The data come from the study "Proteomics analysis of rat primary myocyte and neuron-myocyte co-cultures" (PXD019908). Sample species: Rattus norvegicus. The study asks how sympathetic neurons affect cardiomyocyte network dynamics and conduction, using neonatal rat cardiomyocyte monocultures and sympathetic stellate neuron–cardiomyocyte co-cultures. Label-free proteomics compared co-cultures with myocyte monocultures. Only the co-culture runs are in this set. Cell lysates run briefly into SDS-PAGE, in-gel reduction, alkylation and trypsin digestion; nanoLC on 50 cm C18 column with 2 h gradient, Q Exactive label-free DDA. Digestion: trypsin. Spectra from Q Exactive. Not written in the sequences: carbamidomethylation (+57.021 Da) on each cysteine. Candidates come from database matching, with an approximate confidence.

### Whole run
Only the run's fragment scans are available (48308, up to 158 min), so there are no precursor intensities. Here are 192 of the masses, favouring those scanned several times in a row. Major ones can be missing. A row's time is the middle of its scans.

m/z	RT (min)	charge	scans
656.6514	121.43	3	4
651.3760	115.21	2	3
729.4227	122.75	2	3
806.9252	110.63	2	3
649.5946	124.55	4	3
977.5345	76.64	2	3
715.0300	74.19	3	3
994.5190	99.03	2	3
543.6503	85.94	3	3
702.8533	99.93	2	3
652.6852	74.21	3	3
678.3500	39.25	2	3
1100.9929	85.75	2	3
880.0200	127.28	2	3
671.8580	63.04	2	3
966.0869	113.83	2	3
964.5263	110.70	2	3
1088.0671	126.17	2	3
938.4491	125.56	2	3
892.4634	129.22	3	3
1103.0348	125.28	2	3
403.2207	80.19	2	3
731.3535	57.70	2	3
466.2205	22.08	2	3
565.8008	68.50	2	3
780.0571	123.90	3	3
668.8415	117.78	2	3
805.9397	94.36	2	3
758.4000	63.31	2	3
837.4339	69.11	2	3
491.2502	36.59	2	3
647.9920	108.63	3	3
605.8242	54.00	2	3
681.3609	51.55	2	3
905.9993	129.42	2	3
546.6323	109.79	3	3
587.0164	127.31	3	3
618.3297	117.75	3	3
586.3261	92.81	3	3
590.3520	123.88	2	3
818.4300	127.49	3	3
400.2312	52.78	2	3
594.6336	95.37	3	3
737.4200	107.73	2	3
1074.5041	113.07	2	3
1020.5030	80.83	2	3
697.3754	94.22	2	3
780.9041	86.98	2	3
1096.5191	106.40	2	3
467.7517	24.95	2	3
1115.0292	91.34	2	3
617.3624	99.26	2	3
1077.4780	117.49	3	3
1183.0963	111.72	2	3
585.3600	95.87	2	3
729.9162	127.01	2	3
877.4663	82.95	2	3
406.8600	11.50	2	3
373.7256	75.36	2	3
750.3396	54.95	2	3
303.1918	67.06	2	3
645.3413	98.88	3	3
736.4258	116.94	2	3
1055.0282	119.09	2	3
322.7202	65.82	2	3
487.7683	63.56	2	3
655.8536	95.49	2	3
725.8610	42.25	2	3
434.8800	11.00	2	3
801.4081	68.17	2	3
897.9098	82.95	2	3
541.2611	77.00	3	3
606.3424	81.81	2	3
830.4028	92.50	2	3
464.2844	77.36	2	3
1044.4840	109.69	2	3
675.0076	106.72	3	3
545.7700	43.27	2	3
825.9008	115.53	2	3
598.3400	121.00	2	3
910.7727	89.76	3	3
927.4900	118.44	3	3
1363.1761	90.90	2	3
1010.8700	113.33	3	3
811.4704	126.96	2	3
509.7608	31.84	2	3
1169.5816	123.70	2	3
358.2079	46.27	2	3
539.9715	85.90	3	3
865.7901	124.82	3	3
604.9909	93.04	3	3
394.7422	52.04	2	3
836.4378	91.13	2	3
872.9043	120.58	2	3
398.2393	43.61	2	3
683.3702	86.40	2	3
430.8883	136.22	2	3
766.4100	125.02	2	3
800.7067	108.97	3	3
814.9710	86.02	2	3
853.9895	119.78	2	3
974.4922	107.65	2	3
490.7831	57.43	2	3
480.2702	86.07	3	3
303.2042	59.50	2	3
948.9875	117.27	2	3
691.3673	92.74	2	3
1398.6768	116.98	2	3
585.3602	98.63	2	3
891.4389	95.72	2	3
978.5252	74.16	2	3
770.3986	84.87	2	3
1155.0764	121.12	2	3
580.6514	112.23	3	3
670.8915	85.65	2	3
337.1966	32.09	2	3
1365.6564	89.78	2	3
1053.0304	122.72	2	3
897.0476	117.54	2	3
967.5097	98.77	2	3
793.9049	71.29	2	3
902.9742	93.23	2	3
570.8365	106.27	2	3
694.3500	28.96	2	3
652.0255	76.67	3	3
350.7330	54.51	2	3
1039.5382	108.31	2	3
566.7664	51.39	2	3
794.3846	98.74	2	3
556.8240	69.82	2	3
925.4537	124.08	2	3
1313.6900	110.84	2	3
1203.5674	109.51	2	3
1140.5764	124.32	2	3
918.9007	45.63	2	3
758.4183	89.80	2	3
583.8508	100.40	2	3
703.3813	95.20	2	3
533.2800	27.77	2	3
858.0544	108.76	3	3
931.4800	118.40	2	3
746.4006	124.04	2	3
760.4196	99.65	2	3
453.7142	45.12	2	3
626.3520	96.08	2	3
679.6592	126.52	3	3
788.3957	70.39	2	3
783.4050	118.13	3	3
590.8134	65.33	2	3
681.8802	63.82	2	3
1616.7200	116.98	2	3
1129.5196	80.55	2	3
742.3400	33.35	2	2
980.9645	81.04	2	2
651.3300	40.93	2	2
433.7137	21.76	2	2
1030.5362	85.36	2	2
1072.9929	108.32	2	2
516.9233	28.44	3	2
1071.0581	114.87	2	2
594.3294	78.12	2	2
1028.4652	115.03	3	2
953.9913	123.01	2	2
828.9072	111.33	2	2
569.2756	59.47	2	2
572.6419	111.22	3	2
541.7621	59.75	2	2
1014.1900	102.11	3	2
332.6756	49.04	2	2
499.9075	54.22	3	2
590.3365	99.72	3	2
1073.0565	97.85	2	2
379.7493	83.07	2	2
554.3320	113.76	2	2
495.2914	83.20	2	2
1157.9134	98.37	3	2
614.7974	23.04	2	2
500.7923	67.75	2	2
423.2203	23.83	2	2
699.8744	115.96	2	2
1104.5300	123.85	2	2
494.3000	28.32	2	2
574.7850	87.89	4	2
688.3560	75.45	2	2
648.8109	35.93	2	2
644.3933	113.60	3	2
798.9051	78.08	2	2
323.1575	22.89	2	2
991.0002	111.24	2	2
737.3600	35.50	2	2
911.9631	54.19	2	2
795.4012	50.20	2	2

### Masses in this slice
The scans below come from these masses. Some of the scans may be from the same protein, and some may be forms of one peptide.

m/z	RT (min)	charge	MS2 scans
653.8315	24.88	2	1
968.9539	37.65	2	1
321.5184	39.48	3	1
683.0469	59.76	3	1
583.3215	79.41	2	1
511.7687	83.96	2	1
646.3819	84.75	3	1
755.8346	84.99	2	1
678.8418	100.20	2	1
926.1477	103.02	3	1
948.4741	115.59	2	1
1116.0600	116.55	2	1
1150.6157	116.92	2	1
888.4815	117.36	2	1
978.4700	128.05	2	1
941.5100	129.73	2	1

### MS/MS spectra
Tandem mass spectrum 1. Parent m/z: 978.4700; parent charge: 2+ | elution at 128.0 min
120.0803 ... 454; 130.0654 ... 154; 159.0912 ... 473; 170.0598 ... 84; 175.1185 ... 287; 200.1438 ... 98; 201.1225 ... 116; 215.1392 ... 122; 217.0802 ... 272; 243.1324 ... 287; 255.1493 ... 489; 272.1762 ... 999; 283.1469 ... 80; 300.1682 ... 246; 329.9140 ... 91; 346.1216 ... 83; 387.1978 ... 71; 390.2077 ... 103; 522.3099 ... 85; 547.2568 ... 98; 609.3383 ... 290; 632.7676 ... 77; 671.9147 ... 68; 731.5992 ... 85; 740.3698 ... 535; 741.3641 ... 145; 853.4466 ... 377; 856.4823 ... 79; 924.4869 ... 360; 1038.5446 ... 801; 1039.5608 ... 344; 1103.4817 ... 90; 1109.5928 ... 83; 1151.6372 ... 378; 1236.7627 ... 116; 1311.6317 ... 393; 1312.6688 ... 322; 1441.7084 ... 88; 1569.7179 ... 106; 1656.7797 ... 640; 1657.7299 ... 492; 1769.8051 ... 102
Possible peptides:
  WLSEECINAIMSFVTR, 99%
Peak annotations:
175.1185	y1
522.3099	y4
609.3383	y5
740.3698	y6
853.4466	y7
924.4869	y8
1038.5446	y9
1151.6372	y10
1311.6317	y11
1569.7179	y13
1656.7797	y14
300.1682	b2
387.1978	b3
1103.4817	b9
272.1762	a2
201.1225	int LS
217.0802	int SE
346.1216	int SEE
120.0803	Imm-F
159.0912	Imm-W

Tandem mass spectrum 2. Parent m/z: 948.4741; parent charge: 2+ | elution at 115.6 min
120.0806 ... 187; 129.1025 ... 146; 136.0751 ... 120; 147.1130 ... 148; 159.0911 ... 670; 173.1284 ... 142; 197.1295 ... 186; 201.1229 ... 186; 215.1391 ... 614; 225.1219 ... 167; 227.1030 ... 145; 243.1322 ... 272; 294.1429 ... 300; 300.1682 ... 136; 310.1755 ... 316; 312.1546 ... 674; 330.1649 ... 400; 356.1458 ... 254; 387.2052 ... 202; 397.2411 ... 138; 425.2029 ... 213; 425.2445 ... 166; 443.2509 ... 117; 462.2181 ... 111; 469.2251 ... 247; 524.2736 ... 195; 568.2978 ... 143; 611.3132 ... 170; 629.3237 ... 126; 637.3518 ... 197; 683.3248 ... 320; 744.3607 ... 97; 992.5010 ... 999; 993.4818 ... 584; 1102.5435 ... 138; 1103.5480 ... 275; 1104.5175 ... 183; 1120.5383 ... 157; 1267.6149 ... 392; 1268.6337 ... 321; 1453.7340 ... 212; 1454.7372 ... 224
Possible peptides:
  EISLWFQPEELVDYK, 99%
Peak annotations:
147.1130	y1
310.1755	y2
425.2029	y3
524.2736	y4
637.3518	y5
992.5010	y8
1120.5383	y9
1267.6149	y10
243.1322	b2
330.1649	b3
443.2509	b4
629.3237	b5
129.1025	y1-H2O
1102.5435	y9-H2O
225.1219	b2-H2O
312.1546	b3-H2O
425.2445	b4-H2O
611.3132	b5-H2O
1453.7340	b12-H2O
1454.7372	b12-NH3
215.1391	a2
173.1284	int IS-CO
201.1229	int IS
227.1030	int PE
300.1682	int LW
356.1458	int PEE
469.2251	int PEEL
568.2978	int PEELV
683.3248	int PEELVD
120.0806	Imm-F
136.0751	Imm-Y
159.0911	Imm-W

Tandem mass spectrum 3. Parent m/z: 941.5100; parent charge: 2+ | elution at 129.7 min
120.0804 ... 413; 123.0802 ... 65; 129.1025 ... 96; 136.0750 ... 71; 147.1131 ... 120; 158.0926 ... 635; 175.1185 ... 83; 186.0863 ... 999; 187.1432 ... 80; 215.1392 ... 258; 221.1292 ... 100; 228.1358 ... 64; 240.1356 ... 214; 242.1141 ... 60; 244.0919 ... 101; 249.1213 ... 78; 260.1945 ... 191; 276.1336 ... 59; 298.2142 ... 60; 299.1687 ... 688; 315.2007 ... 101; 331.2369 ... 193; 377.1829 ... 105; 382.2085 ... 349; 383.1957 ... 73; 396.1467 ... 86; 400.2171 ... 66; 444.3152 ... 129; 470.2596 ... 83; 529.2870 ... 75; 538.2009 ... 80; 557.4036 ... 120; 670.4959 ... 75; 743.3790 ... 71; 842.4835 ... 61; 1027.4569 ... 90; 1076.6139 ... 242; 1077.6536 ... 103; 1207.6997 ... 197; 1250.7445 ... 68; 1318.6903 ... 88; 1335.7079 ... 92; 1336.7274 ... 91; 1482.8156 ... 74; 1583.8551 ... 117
Possible peptides:
  NAITFQMYQDIILALK, 99%
Peak annotations:
147.1131	y1
260.1945	y2
331.2369	y3
444.3152	y4
557.4036	y5
670.4959	y6
1076.6139	y9
1335.7079	y11
1482.8156	y12
1583.8551	y13
186.0863	b2
299.1687	b3
400.2171	b4
129.1025	y1-H2O
1318.6903	y11-NH3
382.2085	b4-H2O
383.1957	b4-NH3
529.2870	b5-H2O
158.0926	a2
187.1432	int IT-CO
215.1392	int IT
221.1292	int TF-CO
244.0919	int QD
249.1213	int TF
276.1336	int FQ
377.1829	int TFQ
470.2596	int QDII
120.0804	Imm-F
136.0750	Imm-Y

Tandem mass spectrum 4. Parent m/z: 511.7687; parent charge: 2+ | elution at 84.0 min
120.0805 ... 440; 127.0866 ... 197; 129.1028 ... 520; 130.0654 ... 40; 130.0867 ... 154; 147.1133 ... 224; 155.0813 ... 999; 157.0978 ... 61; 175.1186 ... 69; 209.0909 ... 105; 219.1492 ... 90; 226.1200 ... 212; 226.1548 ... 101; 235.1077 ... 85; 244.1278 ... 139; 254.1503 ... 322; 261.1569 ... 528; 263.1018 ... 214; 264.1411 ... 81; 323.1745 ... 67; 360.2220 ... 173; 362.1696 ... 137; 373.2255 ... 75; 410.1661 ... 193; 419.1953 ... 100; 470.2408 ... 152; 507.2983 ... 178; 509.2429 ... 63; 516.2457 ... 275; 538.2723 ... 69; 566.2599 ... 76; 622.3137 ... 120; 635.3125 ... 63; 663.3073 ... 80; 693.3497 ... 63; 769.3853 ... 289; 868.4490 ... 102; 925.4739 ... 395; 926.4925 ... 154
Possible peptides:
  PGVFDFVNK, 99%
Peak annotations:
147.1133	y1
261.1569	y2
360.2220	y3
507.2983	y4
622.3137	y5
769.3853	y6
868.4490	y7
925.4739	y8
155.0813	b2
254.1503	b3
516.2457	b5
663.3073	b6
129.1028	y1-H2O
130.0867	y1-NH3
244.1278	y2-NH3
127.0866	a2
226.1548	a3
635.3125	a6
157.0978	int GV
235.1077	int FD-CO
263.1018	int FD
362.1696	int VFD
120.0805	Imm-F

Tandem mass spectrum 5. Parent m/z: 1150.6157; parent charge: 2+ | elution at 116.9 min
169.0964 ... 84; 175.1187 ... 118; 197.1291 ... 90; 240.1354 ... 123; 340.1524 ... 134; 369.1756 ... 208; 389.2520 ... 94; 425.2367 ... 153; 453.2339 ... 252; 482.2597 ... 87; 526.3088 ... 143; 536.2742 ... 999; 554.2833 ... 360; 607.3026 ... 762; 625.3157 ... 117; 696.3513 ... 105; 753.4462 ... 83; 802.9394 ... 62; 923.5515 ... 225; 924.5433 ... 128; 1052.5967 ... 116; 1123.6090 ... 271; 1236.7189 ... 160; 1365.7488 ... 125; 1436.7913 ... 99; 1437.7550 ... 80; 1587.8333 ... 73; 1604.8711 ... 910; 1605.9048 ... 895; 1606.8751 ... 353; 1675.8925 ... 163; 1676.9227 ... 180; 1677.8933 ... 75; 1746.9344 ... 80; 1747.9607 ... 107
Possible peptides:
  (pyro)-QDLLTAAPAAEIAEGLNLHTIR, 99%
Peak annotations:
175.1187	y1
389.2520	y3
526.3088	y4
753.4462	y6
923.5515	y8
1052.5967	y9
1123.6090	y10
1236.7189	y11
1365.7488	y12
1436.7913	y13
1604.8711	y15
802.9394	y15^2
1675.8925	y16
1746.9344	y17
340.1524	b3
453.2339	b4
554.2833	b5
625.3157	b6
696.3513	b7
1587.8333	y15-NH3
536.2742	b5-H2O
607.3026	b6-H2O
425.2367	a4
169.0964	int AP
240.1354	int AAP
369.1756	int PAAE
482.2597	int PAAEI

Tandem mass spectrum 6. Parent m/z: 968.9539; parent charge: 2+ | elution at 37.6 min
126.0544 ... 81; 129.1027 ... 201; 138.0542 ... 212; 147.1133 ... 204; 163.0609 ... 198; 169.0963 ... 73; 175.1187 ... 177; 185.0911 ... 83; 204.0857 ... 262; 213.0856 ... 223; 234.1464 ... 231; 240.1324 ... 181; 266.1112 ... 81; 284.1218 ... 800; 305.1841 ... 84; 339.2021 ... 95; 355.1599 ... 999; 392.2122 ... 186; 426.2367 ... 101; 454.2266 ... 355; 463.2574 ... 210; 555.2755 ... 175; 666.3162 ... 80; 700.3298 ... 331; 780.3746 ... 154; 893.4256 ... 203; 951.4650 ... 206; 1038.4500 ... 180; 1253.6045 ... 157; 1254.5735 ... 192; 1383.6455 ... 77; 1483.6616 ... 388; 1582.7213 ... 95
Possible peptides:
  DPAAVTESKEESTEASASK, 99%
Peak annotations:
147.1133	y1
234.1464	y2
305.1841	y3
392.2122	y4
463.2574	y5
780.3746	y8
1038.4500	y10
1253.6045	y12
1483.6616	y14
1582.7213	y15
213.0856	b2
284.1218	b3
355.1599	b4
454.2266	b5
555.2755	b6
129.1027	y1-H2O
266.1112	b3-H2O
666.3162	b7-H2O
185.0911	a2
169.0963	int PA
240.1324	int PAA
339.2021	int PAAV

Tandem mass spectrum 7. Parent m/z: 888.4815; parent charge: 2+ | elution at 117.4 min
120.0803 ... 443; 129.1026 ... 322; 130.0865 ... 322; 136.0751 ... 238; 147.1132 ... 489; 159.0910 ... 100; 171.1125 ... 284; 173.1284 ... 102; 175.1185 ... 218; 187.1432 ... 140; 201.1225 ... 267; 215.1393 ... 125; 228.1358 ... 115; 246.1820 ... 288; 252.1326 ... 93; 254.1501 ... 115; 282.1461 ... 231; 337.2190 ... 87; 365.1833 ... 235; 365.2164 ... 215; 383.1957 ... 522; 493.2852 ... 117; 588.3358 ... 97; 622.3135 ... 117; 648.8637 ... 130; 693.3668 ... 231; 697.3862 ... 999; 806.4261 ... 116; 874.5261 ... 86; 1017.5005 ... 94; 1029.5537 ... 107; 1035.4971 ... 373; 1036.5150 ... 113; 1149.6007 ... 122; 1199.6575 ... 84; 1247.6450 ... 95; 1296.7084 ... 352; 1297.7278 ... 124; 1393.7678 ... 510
Possible peptides:
  (pyro)-QAVTPPGLQEAINDLVK, 99%
Peak annotations:
147.1132	y1
246.1820	y2
588.3358	y5
1029.5537	y9
1199.6575	y11
1296.7084	y12
648.8637	y12^2
1393.7678	y13
697.3862	y13^2
282.1461	b3
383.1957	b4
129.1026	y1-H2O
130.0865	y1-NH3
365.1833	b4-H2O
254.1501	a3
171.1125	int AV
173.1284	int VT-CO
201.1225	int VT
228.1358	int IN
252.1326	int PPG
365.2164	int PPGL

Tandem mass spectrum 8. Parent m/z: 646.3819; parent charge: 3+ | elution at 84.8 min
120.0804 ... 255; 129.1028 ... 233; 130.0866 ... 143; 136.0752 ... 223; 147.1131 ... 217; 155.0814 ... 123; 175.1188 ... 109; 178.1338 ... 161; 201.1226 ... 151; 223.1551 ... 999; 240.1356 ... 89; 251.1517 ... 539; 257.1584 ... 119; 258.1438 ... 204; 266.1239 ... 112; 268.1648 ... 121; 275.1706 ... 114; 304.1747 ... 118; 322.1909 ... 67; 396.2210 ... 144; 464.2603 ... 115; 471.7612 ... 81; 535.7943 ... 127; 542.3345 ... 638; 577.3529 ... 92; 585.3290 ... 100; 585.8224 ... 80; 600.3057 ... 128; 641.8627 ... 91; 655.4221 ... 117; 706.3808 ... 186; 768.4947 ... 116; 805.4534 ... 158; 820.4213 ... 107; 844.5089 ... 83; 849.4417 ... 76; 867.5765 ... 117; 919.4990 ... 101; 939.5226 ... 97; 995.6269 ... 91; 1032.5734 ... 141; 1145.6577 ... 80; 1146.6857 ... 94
Possible peptides:
  HIAAALEVHQVLLPGLQK, 99%
Peak annotations:
147.1131	y1
275.1706	y2
542.3345	y5
655.4221	y6
768.4947	y7
867.5765	y8
995.6269	y9
251.1517	b2
322.1909	b3
464.2603	b5
577.3529	b6
706.3808	b7
805.4534	b8
471.7612	b9^2
535.7943	b10^2
585.3290	b11^2
641.8627	b12^2
129.1028	y1-H2O
130.0866	y1-NH3
258.1438	y2-NH3
304.1747	b3-H2O
223.1551	a2
155.0814	int PG
266.1239	int HQ
268.1648	int LPG

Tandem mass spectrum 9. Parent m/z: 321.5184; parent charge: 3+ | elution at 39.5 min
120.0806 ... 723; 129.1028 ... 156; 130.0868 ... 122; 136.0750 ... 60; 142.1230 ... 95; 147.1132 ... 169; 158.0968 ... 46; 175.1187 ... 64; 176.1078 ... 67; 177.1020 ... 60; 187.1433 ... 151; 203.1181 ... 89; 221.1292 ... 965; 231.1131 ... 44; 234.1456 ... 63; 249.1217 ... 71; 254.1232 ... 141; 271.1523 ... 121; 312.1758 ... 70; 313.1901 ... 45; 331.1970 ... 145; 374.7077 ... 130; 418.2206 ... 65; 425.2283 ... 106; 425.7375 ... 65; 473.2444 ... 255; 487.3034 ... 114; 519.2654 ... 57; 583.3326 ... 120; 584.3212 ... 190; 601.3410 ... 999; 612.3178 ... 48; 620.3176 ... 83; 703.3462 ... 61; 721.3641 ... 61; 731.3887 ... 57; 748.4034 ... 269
Possible peptides:
  ITFNRPSK, 99%
Peak annotations:
147.1132	y1
234.1456	y2
331.1970	y3
487.3034	y4
601.3410	y5
748.4034	y6
374.7077	y6^2
425.2283	y7^2
129.1028	y1-H2O
130.0868	y1-NH3
313.1901	y3-H2O
583.3326	y5-H2O
584.3212	y5-NH3
731.3887	y6-NH3
187.1433	a2
221.1292	int TF-CO
231.1131	int TF-H2O
249.1217	int TF
271.1523	int NR
418.2206	int FNR
519.2654	int TFNR
120.0806	Imm-F

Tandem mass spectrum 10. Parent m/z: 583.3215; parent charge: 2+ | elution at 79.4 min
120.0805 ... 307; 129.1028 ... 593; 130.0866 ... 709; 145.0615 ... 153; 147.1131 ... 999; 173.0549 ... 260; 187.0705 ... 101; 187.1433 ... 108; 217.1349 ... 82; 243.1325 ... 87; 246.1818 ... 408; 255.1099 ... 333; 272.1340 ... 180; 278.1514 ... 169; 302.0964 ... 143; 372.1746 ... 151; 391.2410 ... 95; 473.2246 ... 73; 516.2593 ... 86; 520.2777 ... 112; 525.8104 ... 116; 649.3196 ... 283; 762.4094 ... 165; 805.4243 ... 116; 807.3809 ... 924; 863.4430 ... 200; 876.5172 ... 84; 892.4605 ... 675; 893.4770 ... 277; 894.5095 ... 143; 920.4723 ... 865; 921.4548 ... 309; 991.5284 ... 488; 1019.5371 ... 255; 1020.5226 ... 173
Possible peptides:
  DRPFFSGLVK, 99%
Peak annotations:
147.1131	y1
246.1818	y2
894.5095	y8
525.8104	y9^2
272.1340	b2
516.2593	b4
807.3809	b7
920.4723	b8
1019.5371	b9
129.1028	y1-H2O
130.0866	y1-NH3
255.1099	b2-NH3
145.0615	int SG
120.0805	Imm-F
Probably mixed in: DGETLEELMK [z=2] - b2 173.0549, b3 302.0964, y3 391.2410, y4 520.2777, y6 762.4094

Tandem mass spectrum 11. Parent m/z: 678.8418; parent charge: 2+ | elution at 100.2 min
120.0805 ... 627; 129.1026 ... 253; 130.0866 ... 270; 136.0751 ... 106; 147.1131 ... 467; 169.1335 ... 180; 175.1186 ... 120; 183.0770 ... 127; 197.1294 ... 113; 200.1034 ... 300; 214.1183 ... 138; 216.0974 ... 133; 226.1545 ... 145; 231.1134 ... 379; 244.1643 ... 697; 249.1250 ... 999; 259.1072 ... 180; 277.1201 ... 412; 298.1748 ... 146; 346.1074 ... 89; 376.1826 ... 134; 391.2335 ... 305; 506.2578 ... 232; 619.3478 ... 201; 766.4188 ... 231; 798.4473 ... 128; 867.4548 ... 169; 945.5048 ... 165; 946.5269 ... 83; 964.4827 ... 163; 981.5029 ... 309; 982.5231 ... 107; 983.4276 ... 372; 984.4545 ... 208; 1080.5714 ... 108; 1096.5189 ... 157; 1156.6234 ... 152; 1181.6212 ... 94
Possible peptides:
  EFVNTFIDFPK, 99%
Peak annotations:
147.1131	y1
244.1643	y2
391.2335	y3
506.2578	y4
619.3478	y5
766.4188	y6
867.4548	y7
981.5029	y8
1080.5714	y9
277.1201	b2
376.1826	b3
129.1026	y1-H2O
130.0866	y1-NH3
226.1545	y2-H2O
964.4827	y8-NH3
259.1072	b2-H2O
1096.5189	b9-NH3
249.1250	a2
214.1183	int VN
216.0974	int NT
120.0805	Imm-F

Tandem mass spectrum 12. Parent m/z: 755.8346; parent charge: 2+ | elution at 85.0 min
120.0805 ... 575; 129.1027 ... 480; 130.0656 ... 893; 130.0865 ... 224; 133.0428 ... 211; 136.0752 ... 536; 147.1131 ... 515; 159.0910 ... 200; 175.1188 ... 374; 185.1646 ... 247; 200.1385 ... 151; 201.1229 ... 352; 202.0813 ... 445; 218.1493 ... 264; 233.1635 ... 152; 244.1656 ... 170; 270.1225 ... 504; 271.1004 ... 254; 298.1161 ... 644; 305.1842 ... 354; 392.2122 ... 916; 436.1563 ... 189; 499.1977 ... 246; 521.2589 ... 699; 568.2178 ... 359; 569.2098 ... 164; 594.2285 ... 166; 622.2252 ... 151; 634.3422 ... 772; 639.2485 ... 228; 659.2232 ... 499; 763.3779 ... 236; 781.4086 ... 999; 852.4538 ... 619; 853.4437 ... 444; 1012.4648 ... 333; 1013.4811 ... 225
Possible peptides:
  (pyro)-QWSNCAFLESSAK, 99%
Peak annotations:
147.1131	y1
218.1493	y2
305.1842	y3
392.2122	y4
521.2589	y5
634.3422	y6
781.4086	y7
852.4538	y8
1012.4648	y9
298.1161	b2
499.1977	b4
659.2232	b5
129.1027	y1-H2O
130.0865	y1-NH3
200.1385	y2-H2O
201.1229	y2-NH3
270.1225	a2
202.0813	int SN
120.0805	Imm-F
133.0428	Imm-C(cam)
159.0910	Imm-W

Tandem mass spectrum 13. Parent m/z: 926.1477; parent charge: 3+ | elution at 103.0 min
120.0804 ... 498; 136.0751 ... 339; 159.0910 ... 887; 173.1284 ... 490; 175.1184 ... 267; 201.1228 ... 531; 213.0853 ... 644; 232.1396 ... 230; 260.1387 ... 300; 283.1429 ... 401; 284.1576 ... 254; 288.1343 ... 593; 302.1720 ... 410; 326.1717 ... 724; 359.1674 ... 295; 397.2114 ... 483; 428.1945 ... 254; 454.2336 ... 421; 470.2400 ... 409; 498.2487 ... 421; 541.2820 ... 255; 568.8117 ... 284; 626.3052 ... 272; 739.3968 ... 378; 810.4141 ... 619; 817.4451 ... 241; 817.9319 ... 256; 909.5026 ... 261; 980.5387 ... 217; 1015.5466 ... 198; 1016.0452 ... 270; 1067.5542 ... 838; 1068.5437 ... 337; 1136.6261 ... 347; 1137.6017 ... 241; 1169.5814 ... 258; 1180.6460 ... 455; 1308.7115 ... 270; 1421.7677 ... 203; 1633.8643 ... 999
Possible peptides:
  SITWASTPDLAPDLQISAVALQHEGR, 99%
Peak annotations:
175.1184	y1
232.1396	y2
498.2487	y4
626.3052	y5
739.3968	y6
810.4141	y7
909.5026	y8
980.5387	y9
1067.5542	y10
1180.6460	y11
1308.7115	y12
1421.7677	y13
1633.8643	y15
817.4451	y15^2
1015.5466	y19^2
201.1228	b2
302.1720	b3
284.1576	b3-H2O
470.2400	b4-H2O
541.2820	b5-H2O
173.1284	a2
260.1387	int TW-CO
288.1343	int TW
326.1717	int PDL
397.2114	int PDLA
454.2336	int PDLQ
159.0910	Imm-W
1016.0452	y19^2 13C

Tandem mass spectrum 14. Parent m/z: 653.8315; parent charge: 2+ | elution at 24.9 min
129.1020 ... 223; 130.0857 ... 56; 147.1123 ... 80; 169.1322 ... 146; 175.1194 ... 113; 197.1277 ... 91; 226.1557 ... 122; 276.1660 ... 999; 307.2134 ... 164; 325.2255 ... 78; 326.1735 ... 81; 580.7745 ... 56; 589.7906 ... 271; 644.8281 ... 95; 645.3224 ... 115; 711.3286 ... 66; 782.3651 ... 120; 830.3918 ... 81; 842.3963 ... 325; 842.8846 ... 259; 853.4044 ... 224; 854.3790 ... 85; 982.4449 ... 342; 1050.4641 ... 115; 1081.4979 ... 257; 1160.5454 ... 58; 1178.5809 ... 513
Possible peptides:
  KPVHPNDHVNK with a sodium ion in place of a proton (+21.982 Da) (unlocalised), 40%
Peak annotations:
147.1123	y1
982.4449	y8
1081.4979	y9
1178.5809	y10
589.7906	y10^2
226.1557	b2
325.2255	b3
1160.5454	b10
580.7745	b10^2
129.1020	y1-H2O
130.0857	y1-NH3
307.2134	b3-H2O
644.8281	precursor-H2O^2
645.3224	precursor-NH3^2
169.1322	int PV-CO
197.1277	int PV

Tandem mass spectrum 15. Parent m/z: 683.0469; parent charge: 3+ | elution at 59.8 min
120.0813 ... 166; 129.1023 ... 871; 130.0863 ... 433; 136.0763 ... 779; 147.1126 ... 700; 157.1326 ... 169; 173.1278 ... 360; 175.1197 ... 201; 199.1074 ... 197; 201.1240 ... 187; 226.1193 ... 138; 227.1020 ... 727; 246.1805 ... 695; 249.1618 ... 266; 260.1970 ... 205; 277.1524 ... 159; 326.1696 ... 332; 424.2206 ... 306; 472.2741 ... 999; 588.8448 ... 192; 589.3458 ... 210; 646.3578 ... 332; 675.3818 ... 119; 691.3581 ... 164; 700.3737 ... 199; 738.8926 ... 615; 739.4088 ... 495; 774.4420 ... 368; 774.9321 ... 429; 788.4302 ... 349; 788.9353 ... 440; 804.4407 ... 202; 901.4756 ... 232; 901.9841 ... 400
Possible peptides:
  RPLRPQVITDDGQVPEVK, 90%
Peak annotations:
147.1126	y1
246.1805	y2
472.2741	y4
588.8448	b10^2
646.3578	b11^2
738.8926	b13^2
788.4302	b14^2
901.4756	b16^2
129.1023	y1-H2O
130.0863	y1-NH3
175.1197	b3-H2O^2
199.1074	int PE-CO
226.1193	int PQ
227.1020	int PE
326.1696	int VPE
589.3458	b10^2 13C
788.9353	b14^2 13C
901.9841	b16^2 13C

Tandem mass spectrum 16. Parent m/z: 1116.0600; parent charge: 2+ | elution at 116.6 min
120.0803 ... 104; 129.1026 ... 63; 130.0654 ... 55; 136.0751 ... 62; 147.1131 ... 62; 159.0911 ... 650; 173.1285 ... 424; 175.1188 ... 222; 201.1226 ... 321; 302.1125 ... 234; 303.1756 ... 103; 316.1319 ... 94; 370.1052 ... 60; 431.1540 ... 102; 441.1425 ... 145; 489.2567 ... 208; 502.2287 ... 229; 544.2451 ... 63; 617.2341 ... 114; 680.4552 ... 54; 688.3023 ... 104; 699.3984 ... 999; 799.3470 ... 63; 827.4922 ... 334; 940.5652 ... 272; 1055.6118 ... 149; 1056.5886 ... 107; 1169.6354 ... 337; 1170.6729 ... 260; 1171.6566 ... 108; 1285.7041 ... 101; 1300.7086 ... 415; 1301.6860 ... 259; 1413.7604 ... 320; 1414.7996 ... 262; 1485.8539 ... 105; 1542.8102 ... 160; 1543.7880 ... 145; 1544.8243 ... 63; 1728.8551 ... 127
Possible peptides: unassigned

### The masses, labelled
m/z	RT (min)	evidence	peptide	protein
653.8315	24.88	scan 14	KPVHPNDHVNK + a sodium ion in place of a proton (+21.982 Da) (site open) (only a guess)	Fh, if the peptide is right
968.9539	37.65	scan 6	DPAAVTESKEESTEASASK	Hm13
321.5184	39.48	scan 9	ITFNRPSK	Eci2
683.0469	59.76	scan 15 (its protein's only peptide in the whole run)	RPLRPQVITDDGQVPEVK	Apmap (rests on one peptide)
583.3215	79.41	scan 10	DRPFFSGLVK	Nme1
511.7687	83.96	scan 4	PGVFDFVNK	Eci2
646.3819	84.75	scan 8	HIAAALEVHQVLLPGLQK	Fh
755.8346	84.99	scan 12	(pyro)-QWSNCAFLESSAK	Rap1b
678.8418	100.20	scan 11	EFVNTFIDFPK	Eci2
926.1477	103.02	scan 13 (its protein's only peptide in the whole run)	SITWASTPDLAPDLQISAVALQHEGR	Cd200r1 (rests on one peptide)
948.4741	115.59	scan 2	EISLWFQPEELVDYK	Nme1
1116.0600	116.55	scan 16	unknown	-
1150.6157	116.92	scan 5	(pyro)-QDLLTAAPAAEIAEGLNLHTIR	Arl3
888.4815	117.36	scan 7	(pyro)-QAVTPPGLQEAINDLVK	Pgm3
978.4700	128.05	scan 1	WLSEECINAIMSFVTR	Eci2
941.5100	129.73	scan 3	NAITFQMYQDIILALK	Eci2

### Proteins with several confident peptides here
- Scans 1, 3, 4, 9 and 11: 5 peptides of Enoyl-CoA delta isomerase 2 (Eci2, Q5XIC0). These scans cover residues 80-88, 151-158, 160-175, 223-233 and 372-387 of its 391 residues.
- Scans 2 and 10: 2 peptides of Nucleoside diphosphate kinase A (Nme1, Q05982). These scans cover residues 57-66 and 129-143 of its 152 residues.